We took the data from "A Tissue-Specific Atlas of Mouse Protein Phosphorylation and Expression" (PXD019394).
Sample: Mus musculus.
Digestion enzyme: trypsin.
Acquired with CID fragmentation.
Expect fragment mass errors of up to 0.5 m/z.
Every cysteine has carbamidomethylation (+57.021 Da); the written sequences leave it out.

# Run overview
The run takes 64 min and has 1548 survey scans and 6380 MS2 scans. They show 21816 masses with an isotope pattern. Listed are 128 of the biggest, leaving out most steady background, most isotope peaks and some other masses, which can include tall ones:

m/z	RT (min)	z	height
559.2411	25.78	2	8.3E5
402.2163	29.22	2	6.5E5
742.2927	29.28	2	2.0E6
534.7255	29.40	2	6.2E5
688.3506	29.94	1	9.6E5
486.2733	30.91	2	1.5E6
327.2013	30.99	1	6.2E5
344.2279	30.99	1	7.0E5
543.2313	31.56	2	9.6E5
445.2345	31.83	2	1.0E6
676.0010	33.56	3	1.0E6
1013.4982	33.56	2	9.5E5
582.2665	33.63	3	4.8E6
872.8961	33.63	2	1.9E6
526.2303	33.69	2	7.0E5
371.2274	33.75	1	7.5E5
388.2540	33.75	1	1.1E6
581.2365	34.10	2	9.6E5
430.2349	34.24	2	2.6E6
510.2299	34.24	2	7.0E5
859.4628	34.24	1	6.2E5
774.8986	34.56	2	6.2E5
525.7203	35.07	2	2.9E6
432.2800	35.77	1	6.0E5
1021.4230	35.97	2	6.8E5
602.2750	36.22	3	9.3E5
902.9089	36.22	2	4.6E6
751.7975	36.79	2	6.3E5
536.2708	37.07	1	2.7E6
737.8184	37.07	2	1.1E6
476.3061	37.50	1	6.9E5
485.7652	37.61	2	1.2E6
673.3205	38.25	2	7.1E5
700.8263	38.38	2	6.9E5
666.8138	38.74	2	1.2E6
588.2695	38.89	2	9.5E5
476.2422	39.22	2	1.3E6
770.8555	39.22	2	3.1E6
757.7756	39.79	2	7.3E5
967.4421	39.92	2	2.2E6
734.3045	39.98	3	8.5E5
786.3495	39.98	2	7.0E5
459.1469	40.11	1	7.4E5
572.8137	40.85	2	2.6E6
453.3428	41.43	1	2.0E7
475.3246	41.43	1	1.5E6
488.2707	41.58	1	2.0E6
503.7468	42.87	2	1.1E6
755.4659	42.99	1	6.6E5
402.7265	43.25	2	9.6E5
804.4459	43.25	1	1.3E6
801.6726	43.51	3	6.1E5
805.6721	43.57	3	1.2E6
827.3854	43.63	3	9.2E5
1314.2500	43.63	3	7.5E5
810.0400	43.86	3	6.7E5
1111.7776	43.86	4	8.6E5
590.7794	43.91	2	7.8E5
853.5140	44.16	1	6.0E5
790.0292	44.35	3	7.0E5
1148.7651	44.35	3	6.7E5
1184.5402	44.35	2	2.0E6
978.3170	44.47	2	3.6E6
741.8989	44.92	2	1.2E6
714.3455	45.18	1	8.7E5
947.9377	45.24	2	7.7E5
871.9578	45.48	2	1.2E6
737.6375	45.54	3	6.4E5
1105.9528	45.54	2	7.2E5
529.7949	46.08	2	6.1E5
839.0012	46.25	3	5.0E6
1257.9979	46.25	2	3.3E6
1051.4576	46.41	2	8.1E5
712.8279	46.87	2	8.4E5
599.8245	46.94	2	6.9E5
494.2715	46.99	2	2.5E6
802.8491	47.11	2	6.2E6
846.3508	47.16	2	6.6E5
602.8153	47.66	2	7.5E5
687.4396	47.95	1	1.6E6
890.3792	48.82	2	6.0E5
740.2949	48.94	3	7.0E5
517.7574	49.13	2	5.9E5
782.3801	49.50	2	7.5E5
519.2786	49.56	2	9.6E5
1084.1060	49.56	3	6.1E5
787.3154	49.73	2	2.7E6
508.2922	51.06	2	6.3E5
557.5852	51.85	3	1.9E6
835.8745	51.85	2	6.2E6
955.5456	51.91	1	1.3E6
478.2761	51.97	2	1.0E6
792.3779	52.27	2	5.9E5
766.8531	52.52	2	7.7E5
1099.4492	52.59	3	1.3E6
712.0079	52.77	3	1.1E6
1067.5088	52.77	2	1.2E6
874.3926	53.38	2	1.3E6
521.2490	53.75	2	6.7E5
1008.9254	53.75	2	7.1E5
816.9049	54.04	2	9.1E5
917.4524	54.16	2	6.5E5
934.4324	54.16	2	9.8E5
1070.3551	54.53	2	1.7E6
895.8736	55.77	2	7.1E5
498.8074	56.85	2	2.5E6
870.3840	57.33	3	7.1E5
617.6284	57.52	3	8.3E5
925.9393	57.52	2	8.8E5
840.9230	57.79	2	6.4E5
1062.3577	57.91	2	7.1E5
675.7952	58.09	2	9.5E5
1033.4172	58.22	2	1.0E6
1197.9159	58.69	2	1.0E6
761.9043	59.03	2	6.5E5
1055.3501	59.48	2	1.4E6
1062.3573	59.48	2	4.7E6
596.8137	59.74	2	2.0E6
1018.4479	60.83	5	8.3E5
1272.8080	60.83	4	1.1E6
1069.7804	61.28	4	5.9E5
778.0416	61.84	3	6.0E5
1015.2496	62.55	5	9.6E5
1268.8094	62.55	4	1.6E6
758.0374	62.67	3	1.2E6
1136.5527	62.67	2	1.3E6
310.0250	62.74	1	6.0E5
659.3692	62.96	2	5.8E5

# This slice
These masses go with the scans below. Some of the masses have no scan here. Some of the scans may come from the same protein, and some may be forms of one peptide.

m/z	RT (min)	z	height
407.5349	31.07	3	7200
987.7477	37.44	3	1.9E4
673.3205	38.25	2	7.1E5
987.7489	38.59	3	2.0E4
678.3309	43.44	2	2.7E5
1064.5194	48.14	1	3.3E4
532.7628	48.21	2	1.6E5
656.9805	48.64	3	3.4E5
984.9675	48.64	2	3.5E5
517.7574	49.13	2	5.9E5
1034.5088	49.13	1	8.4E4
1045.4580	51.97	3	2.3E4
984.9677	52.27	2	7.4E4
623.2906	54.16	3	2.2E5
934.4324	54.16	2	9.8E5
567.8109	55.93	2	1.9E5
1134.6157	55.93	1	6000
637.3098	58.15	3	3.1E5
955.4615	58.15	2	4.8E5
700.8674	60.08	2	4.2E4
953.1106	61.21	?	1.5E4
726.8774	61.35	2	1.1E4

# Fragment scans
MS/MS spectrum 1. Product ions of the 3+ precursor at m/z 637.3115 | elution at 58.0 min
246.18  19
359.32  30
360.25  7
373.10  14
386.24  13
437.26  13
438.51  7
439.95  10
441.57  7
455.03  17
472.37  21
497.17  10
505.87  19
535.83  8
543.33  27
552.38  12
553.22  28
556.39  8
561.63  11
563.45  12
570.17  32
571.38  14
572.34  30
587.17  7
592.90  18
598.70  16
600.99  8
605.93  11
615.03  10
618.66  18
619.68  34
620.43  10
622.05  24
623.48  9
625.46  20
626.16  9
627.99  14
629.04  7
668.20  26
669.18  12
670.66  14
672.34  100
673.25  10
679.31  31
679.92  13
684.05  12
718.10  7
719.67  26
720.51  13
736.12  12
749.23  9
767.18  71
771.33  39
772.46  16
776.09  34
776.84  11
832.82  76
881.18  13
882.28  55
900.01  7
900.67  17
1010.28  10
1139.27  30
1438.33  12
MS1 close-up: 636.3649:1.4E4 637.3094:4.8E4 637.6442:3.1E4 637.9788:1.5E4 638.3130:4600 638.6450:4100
Shortlist: {"GS(+79.97)SQLDVNEEVEALIVK": 0.55, "GSS(+79.97)QLDVNEEVEALIVK": 0.40}
Source protein: Multidrug resistance-associated protein 1 (Abcc1, O35379)
Peak assignments for the first candidate: y6 672.34; b15++ 832.82; b7 767.18; b16++ 882.28; y7 771.33; b11++ 619.68; b14++ 776.09; b10++ or b6-H3PO4 570.17; y12++ 679.31; y10++ 572.34; y3 359.32; b10 1139.27; b5 553.22; y5 543.33; b6 668.20; b13++ 719.67; y11++ 622.05; y4 472.37; y2 246.18; b9++ 505.87; y8 900.67; y7 iso1 772.46; y7++ 386.24; b8 881.18; b6 iso1 669.18; y13++ 736.12; y10-H2O++ 563.45; b9 1010.28; b4 439.95; y6 iso1 673.25; b7-H2O 749.23; y3 iso1 360.25

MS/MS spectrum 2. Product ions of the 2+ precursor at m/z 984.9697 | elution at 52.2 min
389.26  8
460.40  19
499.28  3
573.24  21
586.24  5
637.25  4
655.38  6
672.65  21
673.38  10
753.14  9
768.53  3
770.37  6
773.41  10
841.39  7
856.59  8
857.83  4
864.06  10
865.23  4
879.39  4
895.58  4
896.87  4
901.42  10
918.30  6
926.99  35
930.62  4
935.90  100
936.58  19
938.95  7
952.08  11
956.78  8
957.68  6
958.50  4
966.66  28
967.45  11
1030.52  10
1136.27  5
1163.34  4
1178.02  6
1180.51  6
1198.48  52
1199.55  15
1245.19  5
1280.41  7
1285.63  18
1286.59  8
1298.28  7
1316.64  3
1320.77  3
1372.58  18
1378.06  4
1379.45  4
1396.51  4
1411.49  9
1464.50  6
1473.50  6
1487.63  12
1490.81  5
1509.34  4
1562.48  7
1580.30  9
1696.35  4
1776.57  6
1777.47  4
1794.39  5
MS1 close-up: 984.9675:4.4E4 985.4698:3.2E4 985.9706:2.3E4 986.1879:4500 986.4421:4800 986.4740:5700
Shortlist: {"AS(+79.97)VGSDSSPAEQTVLATLR": 0.55, "ASVGS(+79.97)DSSPAEQTVLATLR": 0.40}
Source protein: Testicular spindle-associated protein SHCBP1L (Shcbp1l, Q3TTP0)
Peak assignments for the first candidate: parent-H3PO4++ 935.90; y11 1198.48; y5 573.24; y4 460.40; y13 1372.58; y12 1285.63; y14 1487.63; y7 773.41; b8-H3PO4 673.38; y8 901.42; y9 1030.52; b16 1580.30; b15-H3PO4 1411.49; b8-H2O 753.14; y3 389.26; y12 iso1 1286.59; b13-NH3 1280.41; b10-H3PO4 841.39; b16-H2O 1562.48; y6-NH3 655.38; y11-H2O 1180.51; b18-H2O 1776.57; b9-H3PO4 770.37; b7-H3PO4 586.24; b14 1396.51; b14-NH3 1379.45; b18-H2O iso1 1777.47; b6-H3PO4 499.28

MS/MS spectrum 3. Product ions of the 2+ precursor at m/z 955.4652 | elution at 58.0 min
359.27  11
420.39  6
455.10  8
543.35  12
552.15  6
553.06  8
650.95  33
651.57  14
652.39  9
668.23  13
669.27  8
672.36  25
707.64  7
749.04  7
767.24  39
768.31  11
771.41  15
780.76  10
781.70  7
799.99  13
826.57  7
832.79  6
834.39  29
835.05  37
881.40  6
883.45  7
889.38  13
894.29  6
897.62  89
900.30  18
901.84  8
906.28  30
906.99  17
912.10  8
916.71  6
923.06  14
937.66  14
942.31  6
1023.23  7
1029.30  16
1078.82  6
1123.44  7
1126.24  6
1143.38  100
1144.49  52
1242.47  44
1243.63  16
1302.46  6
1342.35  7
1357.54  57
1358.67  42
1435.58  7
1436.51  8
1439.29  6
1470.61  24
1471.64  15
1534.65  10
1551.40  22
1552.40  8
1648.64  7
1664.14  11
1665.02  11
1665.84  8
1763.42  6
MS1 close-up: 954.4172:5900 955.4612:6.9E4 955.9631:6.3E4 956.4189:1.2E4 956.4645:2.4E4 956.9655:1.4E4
Shortlist: {"GSS(+79.97)QLDVNEEVEALIVK": 0.85, "GS(+79.97)SQLDVNEEVEALIVK": 0.10}
Source protein: Multidrug resistance-associated protein 1 (Abcc1, O35379)
Peak assignments for the first candidate: y10 1143.38; y12 1357.54; y10 iso1 1144.49; y11 1242.47; y12 iso1 1358.67; b7 767.24; b6-NH3 650.95; parent-H3PO4++ 906.28; y15-H3PO4++ 834.39; y6 672.36; y13 1470.61; b14 1551.40; y8 900.30; y11 iso1 1243.63; y9 1029.30; y13 iso1 1471.64; y7 771.41; y14++ 799.99; b6 668.23; y5 543.35; y3 359.27; b7 iso1 768.31; b5-H3PO4 or y4-NH3 455.10; b9-H3PO4 912.10; b5 553.06; b14 iso1 1552.40; b7-H2O 749.04; b16 1763.42

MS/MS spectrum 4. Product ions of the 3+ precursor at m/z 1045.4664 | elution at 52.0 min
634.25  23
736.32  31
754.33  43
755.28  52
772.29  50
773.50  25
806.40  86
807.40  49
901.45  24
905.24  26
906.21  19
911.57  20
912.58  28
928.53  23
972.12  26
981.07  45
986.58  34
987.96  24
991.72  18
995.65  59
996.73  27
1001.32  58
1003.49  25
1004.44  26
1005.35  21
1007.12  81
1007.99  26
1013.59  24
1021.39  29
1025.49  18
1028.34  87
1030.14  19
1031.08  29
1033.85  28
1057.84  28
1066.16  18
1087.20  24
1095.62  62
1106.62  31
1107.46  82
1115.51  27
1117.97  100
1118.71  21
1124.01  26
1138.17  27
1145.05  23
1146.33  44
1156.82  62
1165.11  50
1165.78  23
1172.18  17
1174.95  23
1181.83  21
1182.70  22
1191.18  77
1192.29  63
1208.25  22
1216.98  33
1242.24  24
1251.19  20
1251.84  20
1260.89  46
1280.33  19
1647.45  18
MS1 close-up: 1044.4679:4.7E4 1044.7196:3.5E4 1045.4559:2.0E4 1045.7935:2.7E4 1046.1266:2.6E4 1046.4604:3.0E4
Shortlist: {"GSDELLSGSVLSS(+79.97)PNSNMSGMVVTANGNDSK": 0.45, "GSDELLSGS(+79.97)VLSSPNSNMSGMVVTANGNDSK": 0.10, "GSDELLSGSVLS(+79.97)SPNSNMSGMVVTANGNDSK": 0.10, "GSDELLS(+79.97)GSVLSSPNSNMSGMVVTANGNDSK": 0.10}
Source protein: Polypyrimidine tract-binding protein 2 (Ptbp2, Q91Z31), if the peptide is right
Peak assignments for the first candidate: y8 or y16++ 806.40; y21++ 1095.62; y19++ 995.65; b23++ 1165.11; y25++ 1260.89; y24++ 1216.98; b22-H2O++ 1106.62; b22++ 1115.51; b19++ 972.12; y9 905.24; y10 1004.44; b25-H2O++ 1242.24; y6 634.25; b18++ 928.53; y22++ 1145.05; y24-H2O++ 1208.25; b25++ 1251.19; y20-H2O++ 1030.14; y9 iso1 906.21; b21++ 1066.16

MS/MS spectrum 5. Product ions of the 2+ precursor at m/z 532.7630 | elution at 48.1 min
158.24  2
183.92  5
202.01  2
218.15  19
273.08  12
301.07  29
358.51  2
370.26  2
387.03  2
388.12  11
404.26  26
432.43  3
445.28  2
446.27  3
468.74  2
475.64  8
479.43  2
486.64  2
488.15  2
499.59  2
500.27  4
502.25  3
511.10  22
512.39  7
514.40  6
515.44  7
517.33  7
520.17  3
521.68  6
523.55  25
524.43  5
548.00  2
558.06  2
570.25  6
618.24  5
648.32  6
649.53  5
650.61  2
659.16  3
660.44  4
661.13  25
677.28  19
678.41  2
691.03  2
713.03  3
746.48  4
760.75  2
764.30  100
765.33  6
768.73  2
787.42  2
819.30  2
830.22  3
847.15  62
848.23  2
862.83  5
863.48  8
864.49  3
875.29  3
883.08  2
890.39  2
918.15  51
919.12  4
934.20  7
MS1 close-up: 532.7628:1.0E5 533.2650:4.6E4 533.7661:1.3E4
Shortlist: {"(+43.01)-SAVSCLWAK": 0.90}
Source protein: Hemoglobin subunit beta-2 (Hbb-b2, P02089) (or a close relative)
Peak assignments: y6 764.30; b7 847.15; b8 918.15; b3 301.07; y3 404.26; parent-H2O++ 523.55; b6 661.13; y2 218.15; y5 677.28; a3 273.08; b4 388.12; y7 863.48; y4 517.33; y6 iso1 765.33; b2-H2O 183.92; y4-NH3 500.27; b8 iso1 919.12; y7 iso1 864.49; a5 520.17; a8 890.39; b2 202.01; b7 iso1 848.23; y5 iso1 678.41

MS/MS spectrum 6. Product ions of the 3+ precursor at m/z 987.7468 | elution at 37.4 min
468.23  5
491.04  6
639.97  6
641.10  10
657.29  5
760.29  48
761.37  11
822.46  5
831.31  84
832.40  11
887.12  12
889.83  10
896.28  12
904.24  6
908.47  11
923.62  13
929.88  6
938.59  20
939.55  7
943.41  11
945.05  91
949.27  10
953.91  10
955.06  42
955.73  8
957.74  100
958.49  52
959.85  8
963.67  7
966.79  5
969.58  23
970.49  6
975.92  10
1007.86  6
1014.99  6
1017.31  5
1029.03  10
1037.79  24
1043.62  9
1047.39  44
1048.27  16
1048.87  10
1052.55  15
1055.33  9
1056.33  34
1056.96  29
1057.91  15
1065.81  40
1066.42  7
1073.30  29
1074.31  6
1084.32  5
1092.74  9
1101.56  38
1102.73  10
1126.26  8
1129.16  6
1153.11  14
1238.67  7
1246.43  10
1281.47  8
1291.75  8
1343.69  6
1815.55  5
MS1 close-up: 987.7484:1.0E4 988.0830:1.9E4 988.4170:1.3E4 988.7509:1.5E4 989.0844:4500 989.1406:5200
Shortlist: {"ATNLAGETESVS(+79.97)DCADNVSEAPATSEQK": 0.90}
Source protein: Lipopolysaccharide-responsive and beige-like anchor protein (Lrba, Q9ESE1)
Peak assignments: b18++ 957.74; y17++ 945.05; y8 831.31; y7 760.29; y10 1047.39; parent-H3PO4+++ 955.06; b20++ 1065.81; b21++ 1101.56; b11 1073.30; b20-H2O++ 1056.96; y19++ 1037.79; y10 iso1 1048.27; b21-H3PO4++ 1052.55; y21++ 1153.11; y9-NH3 943.41; y7 iso1 761.37; b17++ 908.47; y8 iso1 832.40; y23++ 1246.43; b18-H2O++ or b18-NH3++ 949.27; y19-H2O++ 1029.03; b11-H2O 1055.33; y24++ 1281.47; y4 491.04; b11 iso1 1074.31; b20-H3PO4++ 1017.31; b17 1815.55; b7 657.29

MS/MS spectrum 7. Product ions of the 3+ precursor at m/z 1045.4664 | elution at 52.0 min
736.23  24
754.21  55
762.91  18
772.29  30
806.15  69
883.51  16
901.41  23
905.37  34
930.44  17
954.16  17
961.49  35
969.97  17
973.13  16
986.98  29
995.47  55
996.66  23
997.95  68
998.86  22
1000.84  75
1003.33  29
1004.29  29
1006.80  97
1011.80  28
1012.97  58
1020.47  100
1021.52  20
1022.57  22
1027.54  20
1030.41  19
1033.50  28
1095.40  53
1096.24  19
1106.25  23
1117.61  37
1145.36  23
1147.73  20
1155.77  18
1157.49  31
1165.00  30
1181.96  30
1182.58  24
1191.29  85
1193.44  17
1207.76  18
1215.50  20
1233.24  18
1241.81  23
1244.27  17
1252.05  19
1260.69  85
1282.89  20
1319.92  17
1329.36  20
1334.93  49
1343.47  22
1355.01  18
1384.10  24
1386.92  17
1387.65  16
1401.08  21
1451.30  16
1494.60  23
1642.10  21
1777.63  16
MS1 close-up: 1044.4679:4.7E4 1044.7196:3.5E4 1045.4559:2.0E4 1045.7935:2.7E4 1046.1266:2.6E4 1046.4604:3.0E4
Shortlist: {"GSDELLSGSVLSS(+79.97)PNSNMSGMVVTANGNDSK": 0.55, "GSDELLSGSVLSSPNSNMS(+79.97)GMVVTANGNDSK": 0.20}
Source protein: Polypyrimidine tract-binding protein 2 (Ptbp2, Q91Z31), if the peptide is right
Peak assignments for the first candidate: y25++ 1260.69; b20++ 1000.84; y8 or y16++ 806.15; parent-H3PO4+++ 1012.97; y19++ 995.47; y21++ 1095.40; y9 905.37; b23++ 1165.00; b12 1145.36; b30++ 1494.60; b24++ 1215.50; y15++ 762.91; b29++ 1451.30

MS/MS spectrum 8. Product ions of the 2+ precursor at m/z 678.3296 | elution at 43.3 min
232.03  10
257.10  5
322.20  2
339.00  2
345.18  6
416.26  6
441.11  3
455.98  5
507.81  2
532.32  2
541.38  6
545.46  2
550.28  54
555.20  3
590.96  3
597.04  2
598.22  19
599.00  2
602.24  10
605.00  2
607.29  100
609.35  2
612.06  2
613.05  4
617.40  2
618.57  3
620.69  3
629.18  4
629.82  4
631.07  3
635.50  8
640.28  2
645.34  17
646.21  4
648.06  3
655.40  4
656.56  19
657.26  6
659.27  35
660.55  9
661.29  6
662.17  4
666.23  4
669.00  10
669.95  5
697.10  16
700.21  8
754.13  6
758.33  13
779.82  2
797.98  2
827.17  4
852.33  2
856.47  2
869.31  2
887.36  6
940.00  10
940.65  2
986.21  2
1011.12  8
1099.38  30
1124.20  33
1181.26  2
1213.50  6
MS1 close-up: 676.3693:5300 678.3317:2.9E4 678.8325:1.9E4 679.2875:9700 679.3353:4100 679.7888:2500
Shortlist: {"(+43.01)-VNPDEVGGEALGR": 0.90}
Source protein: Hemoglobin subunit beta-2 (Hbb-b2, P02089) (or a close relative)
Peak assignments: y12++ 607.29; y11++ 550.28; y7 659.27; b11 1124.20; y11 1099.38; b5 598.22; b6 697.10; y8 758.33; y6 602.24; y2 232.03; parent-H2O++ 669.00; y9 887.36; y12 1213.50; y4 416.26; y3 345.18; b7 754.13; b2 257.10; a4 441.11; y9-H2O 869.31

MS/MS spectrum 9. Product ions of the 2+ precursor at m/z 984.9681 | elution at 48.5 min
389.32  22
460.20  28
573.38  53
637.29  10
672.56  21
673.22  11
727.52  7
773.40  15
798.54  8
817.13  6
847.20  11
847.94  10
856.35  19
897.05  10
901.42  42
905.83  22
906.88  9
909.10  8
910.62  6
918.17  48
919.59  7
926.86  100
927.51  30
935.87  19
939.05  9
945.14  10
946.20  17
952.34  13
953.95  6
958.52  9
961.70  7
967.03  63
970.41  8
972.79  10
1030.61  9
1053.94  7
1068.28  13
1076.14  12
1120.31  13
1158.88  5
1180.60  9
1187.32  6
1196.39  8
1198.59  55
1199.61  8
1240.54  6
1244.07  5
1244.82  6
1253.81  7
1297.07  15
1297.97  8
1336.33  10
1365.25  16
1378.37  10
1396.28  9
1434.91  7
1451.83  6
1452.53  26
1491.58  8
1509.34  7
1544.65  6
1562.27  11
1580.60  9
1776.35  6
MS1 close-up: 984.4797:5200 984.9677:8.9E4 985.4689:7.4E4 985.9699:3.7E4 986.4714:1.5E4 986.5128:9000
Shortlist: {"ASVGSDSS(+79.97)PAEQTVLATLR": 0.85, "ASVGSDS(+79.97)SPAEQTVLATLR": 0.10}
Source protein: Testicular spindle-associated protein SHCBP1L (Shcbp1l, Q3TTP0)
Peak assignments for the first candidate: y11 1198.59; y5 573.38; y8 901.42; y4 460.20; y13 1452.53; y3 389.32; y17++ 905.83; y6 672.56; y16++ 856.35; parent-H3PO4++ 935.87; y7 773.40; b11 1068.28; b8-H3PO4 673.22; y17-H2O++ 897.05; b14-H2O 1378.37; b16 1580.60; y11-H2O 1180.60; b14 1396.28; y9 1030.61; b10 939.05; y11 iso1 1199.61; b15-H2O 1491.58; b11-H3PO4 970.41; b12 1196.39; b15 1509.34

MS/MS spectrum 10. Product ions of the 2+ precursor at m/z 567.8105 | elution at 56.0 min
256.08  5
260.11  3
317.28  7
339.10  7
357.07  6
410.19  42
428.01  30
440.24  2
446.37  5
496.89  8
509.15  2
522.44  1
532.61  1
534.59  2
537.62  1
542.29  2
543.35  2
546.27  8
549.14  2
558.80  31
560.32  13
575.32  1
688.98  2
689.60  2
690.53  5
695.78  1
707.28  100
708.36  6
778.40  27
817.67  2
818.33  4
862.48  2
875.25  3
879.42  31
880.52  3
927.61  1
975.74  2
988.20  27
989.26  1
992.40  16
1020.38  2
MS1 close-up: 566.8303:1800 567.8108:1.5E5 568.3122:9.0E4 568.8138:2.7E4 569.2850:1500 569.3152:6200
Shortlist: {"(+43.01)-VITAFNEGLK": 0.85}
Source protein: Hemoglobin subunit beta-2 (Hbb-b2, P02089) (or a close relative)
Peak assignments: y6 707.28; b4-H2O 410.19; y8 879.42; parent-H2O++ 558.80; b4 428.01; b9 988.20; y7 778.40; y9 992.40; y5 560.32; y9++ 496.89; b3-H2O 339.10; y3 317.28; y6 iso1 708.36; b3 357.07; y4 446.37; b2 256.08; b7 818.33; b8 875.25; y2 260.11; y8 iso1 880.52; y8++ 440.24; y8-NH3 862.48; b5 575.32; b9 iso1 989.26

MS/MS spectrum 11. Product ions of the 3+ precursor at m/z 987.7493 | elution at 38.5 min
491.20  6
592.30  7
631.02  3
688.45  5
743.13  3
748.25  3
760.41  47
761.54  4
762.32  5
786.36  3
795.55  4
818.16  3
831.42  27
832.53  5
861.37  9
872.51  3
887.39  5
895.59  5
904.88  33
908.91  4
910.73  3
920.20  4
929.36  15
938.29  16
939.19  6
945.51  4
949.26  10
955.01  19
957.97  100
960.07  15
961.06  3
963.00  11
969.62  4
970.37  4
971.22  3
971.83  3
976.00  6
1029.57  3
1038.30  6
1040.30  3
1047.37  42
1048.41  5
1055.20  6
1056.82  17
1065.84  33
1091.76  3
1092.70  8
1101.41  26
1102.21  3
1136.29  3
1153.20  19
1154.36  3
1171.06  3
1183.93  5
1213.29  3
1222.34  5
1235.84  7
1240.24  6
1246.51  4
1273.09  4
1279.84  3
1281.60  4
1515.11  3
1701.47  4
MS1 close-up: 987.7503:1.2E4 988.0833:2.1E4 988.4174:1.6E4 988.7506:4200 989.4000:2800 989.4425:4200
The same precursor as scan 6. A modification may sit on another residue here, which would move the fragments between the two sites. Shared peaks include scan 6's b18++, b20++, y4, y7, y8, y10 and y24++.
Shortlist: {"ATNLAGETES(+79.97)VSDCADNVSEAPATSEQK": 0.60, "ATNLAGETESVS(+79.97)DCADNVSEAPATSEQK": 0.30, "ATNLAGET(+79.97)ESVSDCADNVSEAPATSEQK": 0.05}
Source protein: Lipopolysaccharide-responsive and beige-like anchor protein (Lrba, Q9ESE1)
Peak assignments for the first candidate: b18++ 957.97; y7 760.41; y10 1047.37; b20++ 1065.84; y17++ 904.88; y8 831.42; b21++ or b22-H3PO4++ 1101.41; y21++ or b11 1153.20; b20-H2O++ 1056.82; y9 960.07; b18-H2O++ or b18-NH3++ 949.26; y16++ 861.37; y5 592.30; y4 491.20; b9 887.39; y8 iso1 832.53; y10 iso1 1048.41; b12-H2O 1222.34; y7 iso1 761.54; y24++ 1281.60; b16 1701.47; y9 iso1 961.06

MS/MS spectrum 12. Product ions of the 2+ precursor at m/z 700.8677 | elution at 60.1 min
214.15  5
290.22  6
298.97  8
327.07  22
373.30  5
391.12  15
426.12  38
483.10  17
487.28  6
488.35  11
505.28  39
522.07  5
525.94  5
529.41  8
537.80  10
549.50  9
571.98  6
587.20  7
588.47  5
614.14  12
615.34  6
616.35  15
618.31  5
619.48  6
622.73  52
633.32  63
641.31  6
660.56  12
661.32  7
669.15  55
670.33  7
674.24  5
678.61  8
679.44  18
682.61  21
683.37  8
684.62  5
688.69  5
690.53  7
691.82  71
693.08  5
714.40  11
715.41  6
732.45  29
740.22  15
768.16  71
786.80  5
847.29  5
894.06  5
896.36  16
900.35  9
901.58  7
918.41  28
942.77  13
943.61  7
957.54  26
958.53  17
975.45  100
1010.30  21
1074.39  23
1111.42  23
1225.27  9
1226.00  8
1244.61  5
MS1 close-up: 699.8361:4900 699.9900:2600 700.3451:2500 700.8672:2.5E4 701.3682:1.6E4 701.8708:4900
Shortlist: {"(+43.01)-LGLVGWVQNTDR": 0.90}
Source protein: Acylphosphatase-1 (Acyp1, P56376)
Peak assignments: y8 975.45; b7 768.16; parent-H2O++ 691.82; y5 633.32; b6 669.15; y11++ 622.73; y4 505.28; b4 426.12; y6 732.45; y7 918.41; y9 1074.39; b10 1111.42; b3 327.07; b9 1010.30; b5 483.10; b8 896.36; y3 391.12; y8++ 488.35; y9++ 537.80; y7-H2O 900.35; a3 298.97; b6 iso1 670.33; a6 641.31; y2 290.22; y11 1244.61; b2 214.15

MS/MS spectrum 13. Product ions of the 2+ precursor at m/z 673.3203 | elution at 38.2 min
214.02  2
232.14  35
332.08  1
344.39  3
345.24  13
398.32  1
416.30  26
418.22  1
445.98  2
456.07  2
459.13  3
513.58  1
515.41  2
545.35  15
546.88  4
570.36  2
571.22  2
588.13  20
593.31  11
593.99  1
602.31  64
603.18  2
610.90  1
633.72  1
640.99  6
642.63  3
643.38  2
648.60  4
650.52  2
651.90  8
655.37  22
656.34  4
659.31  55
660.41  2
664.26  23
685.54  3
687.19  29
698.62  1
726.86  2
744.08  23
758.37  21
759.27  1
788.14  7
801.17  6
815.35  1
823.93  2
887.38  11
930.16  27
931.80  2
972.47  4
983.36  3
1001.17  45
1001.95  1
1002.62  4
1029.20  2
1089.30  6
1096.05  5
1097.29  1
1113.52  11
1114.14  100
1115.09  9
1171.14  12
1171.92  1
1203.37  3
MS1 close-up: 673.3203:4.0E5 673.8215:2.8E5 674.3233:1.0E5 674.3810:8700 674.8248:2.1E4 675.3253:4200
Shortlist: {"(+43.01)-VNSDEVGGEALGR": 0.90}
Source protein: Hemoglobin subunit beta-1 (Hbb-b1, P02088) (or a close relative)
Peak assignments: b11 1114.14; y6 602.31; y7 659.31; b10 1001.17; y2 232.14; b6 687.19; b9 930.16; y4 416.30; parent-H2O++ 664.26; b7 744.08; y8 758.37; b5 588.13; y5 or y11++ 545.35; y3 345.24; b12 1171.14; y12-H2O++ 593.31; y9 887.38; b11 iso1 1115.09; y11 1089.30; b8 801.17; b10-H2O 983.36; y12 1203.37; b4 459.13; y6 iso1 603.18; y7 iso1 660.41; y8 iso1 759.27

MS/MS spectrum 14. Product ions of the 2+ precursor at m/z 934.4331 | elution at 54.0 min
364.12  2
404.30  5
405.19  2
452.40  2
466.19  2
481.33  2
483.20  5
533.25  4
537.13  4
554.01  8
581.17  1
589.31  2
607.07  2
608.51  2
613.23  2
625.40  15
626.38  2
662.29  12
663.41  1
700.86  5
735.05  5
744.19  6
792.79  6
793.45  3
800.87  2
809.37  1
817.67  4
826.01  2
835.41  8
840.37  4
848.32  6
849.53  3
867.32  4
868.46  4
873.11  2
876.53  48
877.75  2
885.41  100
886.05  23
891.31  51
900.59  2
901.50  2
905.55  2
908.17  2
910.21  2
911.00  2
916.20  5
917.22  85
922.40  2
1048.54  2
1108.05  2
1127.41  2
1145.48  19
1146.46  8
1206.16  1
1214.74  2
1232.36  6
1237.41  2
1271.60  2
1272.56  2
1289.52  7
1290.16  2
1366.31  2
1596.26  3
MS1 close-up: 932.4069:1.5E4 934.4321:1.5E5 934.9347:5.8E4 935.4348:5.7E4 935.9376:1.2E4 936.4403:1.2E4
Shortlist: {"GLLS(+79.97)QGSPLSWEETQR": 0.90, "GLLSQGS(+79.97)PLSWEETQR": 0.05}
Source protein: Glutamate--cysteine ligase catalytic subunit (Gclc, P97494)
Peak assignments for the first candidate: parent-H3PO4++ 885.41; y9 1145.48; b7-H3PO4 625.40; y5 662.29; y9 iso1 1146.46; b9-H3PO4 835.41; y11 1289.52; y13++ 792.79; y6 848.32; y3 404.30; y14-H2O++ 840.37; y4 533.25; b10-H3PO4 922.40; b5-H3PO4 481.33; b7-H3PO4 iso1 626.38; y8 1048.54; y11-NH3 1272.56; y5 iso1 663.41

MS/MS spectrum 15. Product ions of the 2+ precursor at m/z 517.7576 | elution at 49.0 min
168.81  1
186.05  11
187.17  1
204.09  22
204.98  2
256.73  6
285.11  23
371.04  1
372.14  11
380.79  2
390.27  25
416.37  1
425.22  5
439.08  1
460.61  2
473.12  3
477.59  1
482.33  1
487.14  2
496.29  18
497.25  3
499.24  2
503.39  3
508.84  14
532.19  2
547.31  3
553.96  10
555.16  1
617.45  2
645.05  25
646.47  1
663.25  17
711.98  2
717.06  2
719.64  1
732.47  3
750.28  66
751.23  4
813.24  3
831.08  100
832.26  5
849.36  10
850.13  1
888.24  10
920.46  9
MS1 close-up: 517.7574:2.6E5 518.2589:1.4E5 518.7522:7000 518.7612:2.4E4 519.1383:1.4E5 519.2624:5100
Shortlist: {"(+43.01)-AAVSCLWGK": 0.90}
Source protein: Hemoglobin subunit beta-1 (Hbb-b1, P02088) (or a close relative)
Peak assignments: y6 750.28; y3 390.27; b3 285.11; y2 204.09; y5 663.25; parent-H2O++ 508.84; b2 186.05; b4 or y3-H2O 372.14; b8 888.24; y7 849.36; y8 920.46; y7++ 425.22; y6 iso1 751.23; y4 503.39; b7-H2O 813.24; b5 532.19

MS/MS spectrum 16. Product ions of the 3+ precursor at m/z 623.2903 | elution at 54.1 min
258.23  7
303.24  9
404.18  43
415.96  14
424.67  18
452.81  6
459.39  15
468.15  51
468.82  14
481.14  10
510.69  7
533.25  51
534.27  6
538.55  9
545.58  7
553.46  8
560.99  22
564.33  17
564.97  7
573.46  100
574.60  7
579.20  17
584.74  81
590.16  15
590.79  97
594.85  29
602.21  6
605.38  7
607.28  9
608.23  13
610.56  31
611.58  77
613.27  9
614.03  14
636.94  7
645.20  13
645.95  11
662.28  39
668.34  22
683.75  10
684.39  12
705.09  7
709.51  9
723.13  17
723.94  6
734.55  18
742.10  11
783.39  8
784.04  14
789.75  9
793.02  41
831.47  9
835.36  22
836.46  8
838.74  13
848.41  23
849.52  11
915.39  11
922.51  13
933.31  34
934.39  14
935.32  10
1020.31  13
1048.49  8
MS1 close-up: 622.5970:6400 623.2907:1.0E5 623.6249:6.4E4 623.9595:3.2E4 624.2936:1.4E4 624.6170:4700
The same neutral mass as scan 14, in a different charge state and at about the same time. Recurring here: scan 14's y3, y4, y5, y6, y8 and y13++.
Shortlist: {"GLLS(+79.97)QGSPLSWEETQR": 0.60, "GLLSQGS(+79.97)PLSWEETQR": 0.40}
Source protein: Glutamate--cysteine ligase catalytic subunit (Gclc, P97494)
Peak assignments for the first candidate: y9++ 573.46; parent-H3PO4+++ 590.79; y7++ 468.15; y4 533.25; y3 404.18; y13++ 793.02; y5 662.28; b9 933.31; b11-H2O++ 594.85; y6 848.41; b12++ 668.34; y6++ 424.67; b14-H3PO4++ 734.55; b5 579.20; b9 iso1 934.39; y11++ or y5-NH3 645.20; b10 1020.31; b10-H3PO4 922.51; b9-H2O 915.39; b13-H3PO4++ 683.75; b5-H3PO4 481.14; y2 303.24; y12++ 709.51; y8 1048.49; b14++ 783.39; b10++ 510.69; y4 iso1 534.27

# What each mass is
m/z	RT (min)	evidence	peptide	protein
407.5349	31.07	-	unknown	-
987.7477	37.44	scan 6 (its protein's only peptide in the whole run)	ATNLAGETESVS(+79.97)DCADNVSEAPATSEQK	Lrba (rests on one peptide)
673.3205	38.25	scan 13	(+43.01)-VNSDEVGGEALGR	Hbb-b1 (or a close relative)
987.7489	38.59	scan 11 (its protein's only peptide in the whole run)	ATNLAGETES(+79.97)VSDCADNVSEAPATSEQK (site uncertain)	Lrba (rests on one peptide)
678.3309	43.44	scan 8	(+43.01)-VNPDEVGGEALGR	Hbb-b2 (or a close relative)
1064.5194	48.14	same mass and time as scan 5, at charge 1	(+43.01)-SAVSCLWAK	Hbb-b2 (or a close relative)
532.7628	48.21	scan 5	(+43.01)-SAVSCLWAK	Hbb-b2 (or a close relative)
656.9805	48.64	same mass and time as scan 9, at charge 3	ASVGSDSS(+79.97)PAEQTVLATLR (site uncertain)	Shcbp1l
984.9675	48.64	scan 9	ASVGSDSS(+79.97)PAEQTVLATLR (site uncertain)	Shcbp1l
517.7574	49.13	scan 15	(+43.01)-AAVSCLWGK	Hbb-b1 (or a close relative)
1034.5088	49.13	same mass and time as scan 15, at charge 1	(+43.01)-AAVSCLWGK	Hbb-b1 (or a close relative)
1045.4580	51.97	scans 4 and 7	GSDELLSGSVLSS(+79.97)PNSNMSGMVVTANGNDSK (uncertain)	Ptbp2, if the peptide is right
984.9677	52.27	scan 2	AS(+79.97)VGSDSSPAEQTVLATLR (site uncertain)	Shcbp1l
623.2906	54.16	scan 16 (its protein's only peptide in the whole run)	GLLS(+79.97)QGSPLSWEETQR (site uncertain)	Gclc (rests on one peptide)
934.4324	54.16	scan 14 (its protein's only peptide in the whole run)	GLLS(+79.97)QGSPLSWEETQR (site uncertain)	Gclc (rests on one peptide)
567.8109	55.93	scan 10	(+43.01)-VITAFNEGLK	Hbb-b2 (or a close relative)
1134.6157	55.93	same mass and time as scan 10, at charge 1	(+43.01)-VITAFNEGLK	Hbb-b2 (or a close relative)
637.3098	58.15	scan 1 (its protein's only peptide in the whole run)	GS(+79.97)SQLDVNEEVEALIVK (site uncertain)	Abcc1 (rests on one peptide)
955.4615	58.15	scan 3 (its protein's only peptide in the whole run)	GSS(+79.97)QLDVNEEVEALIVK (site uncertain)	Abcc1 (rests on one peptide)
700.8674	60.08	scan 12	(+43.01)-LGLVGWVQNTDR	Acyp1
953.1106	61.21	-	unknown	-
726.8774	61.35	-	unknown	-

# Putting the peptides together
- Scans 5, 8 and 10: 3 peptides of Hemoglobin subunit beta-2 (Hbb-b2, P02089). These scans cover residues 10-31 and 68-77 of its 147 residues.
- Scans 13 and 15: 2 peptides of Hemoglobin subunit beta-1 (Hbb-b1, P02088). These scans cover residues 10-31 of its 147 residues.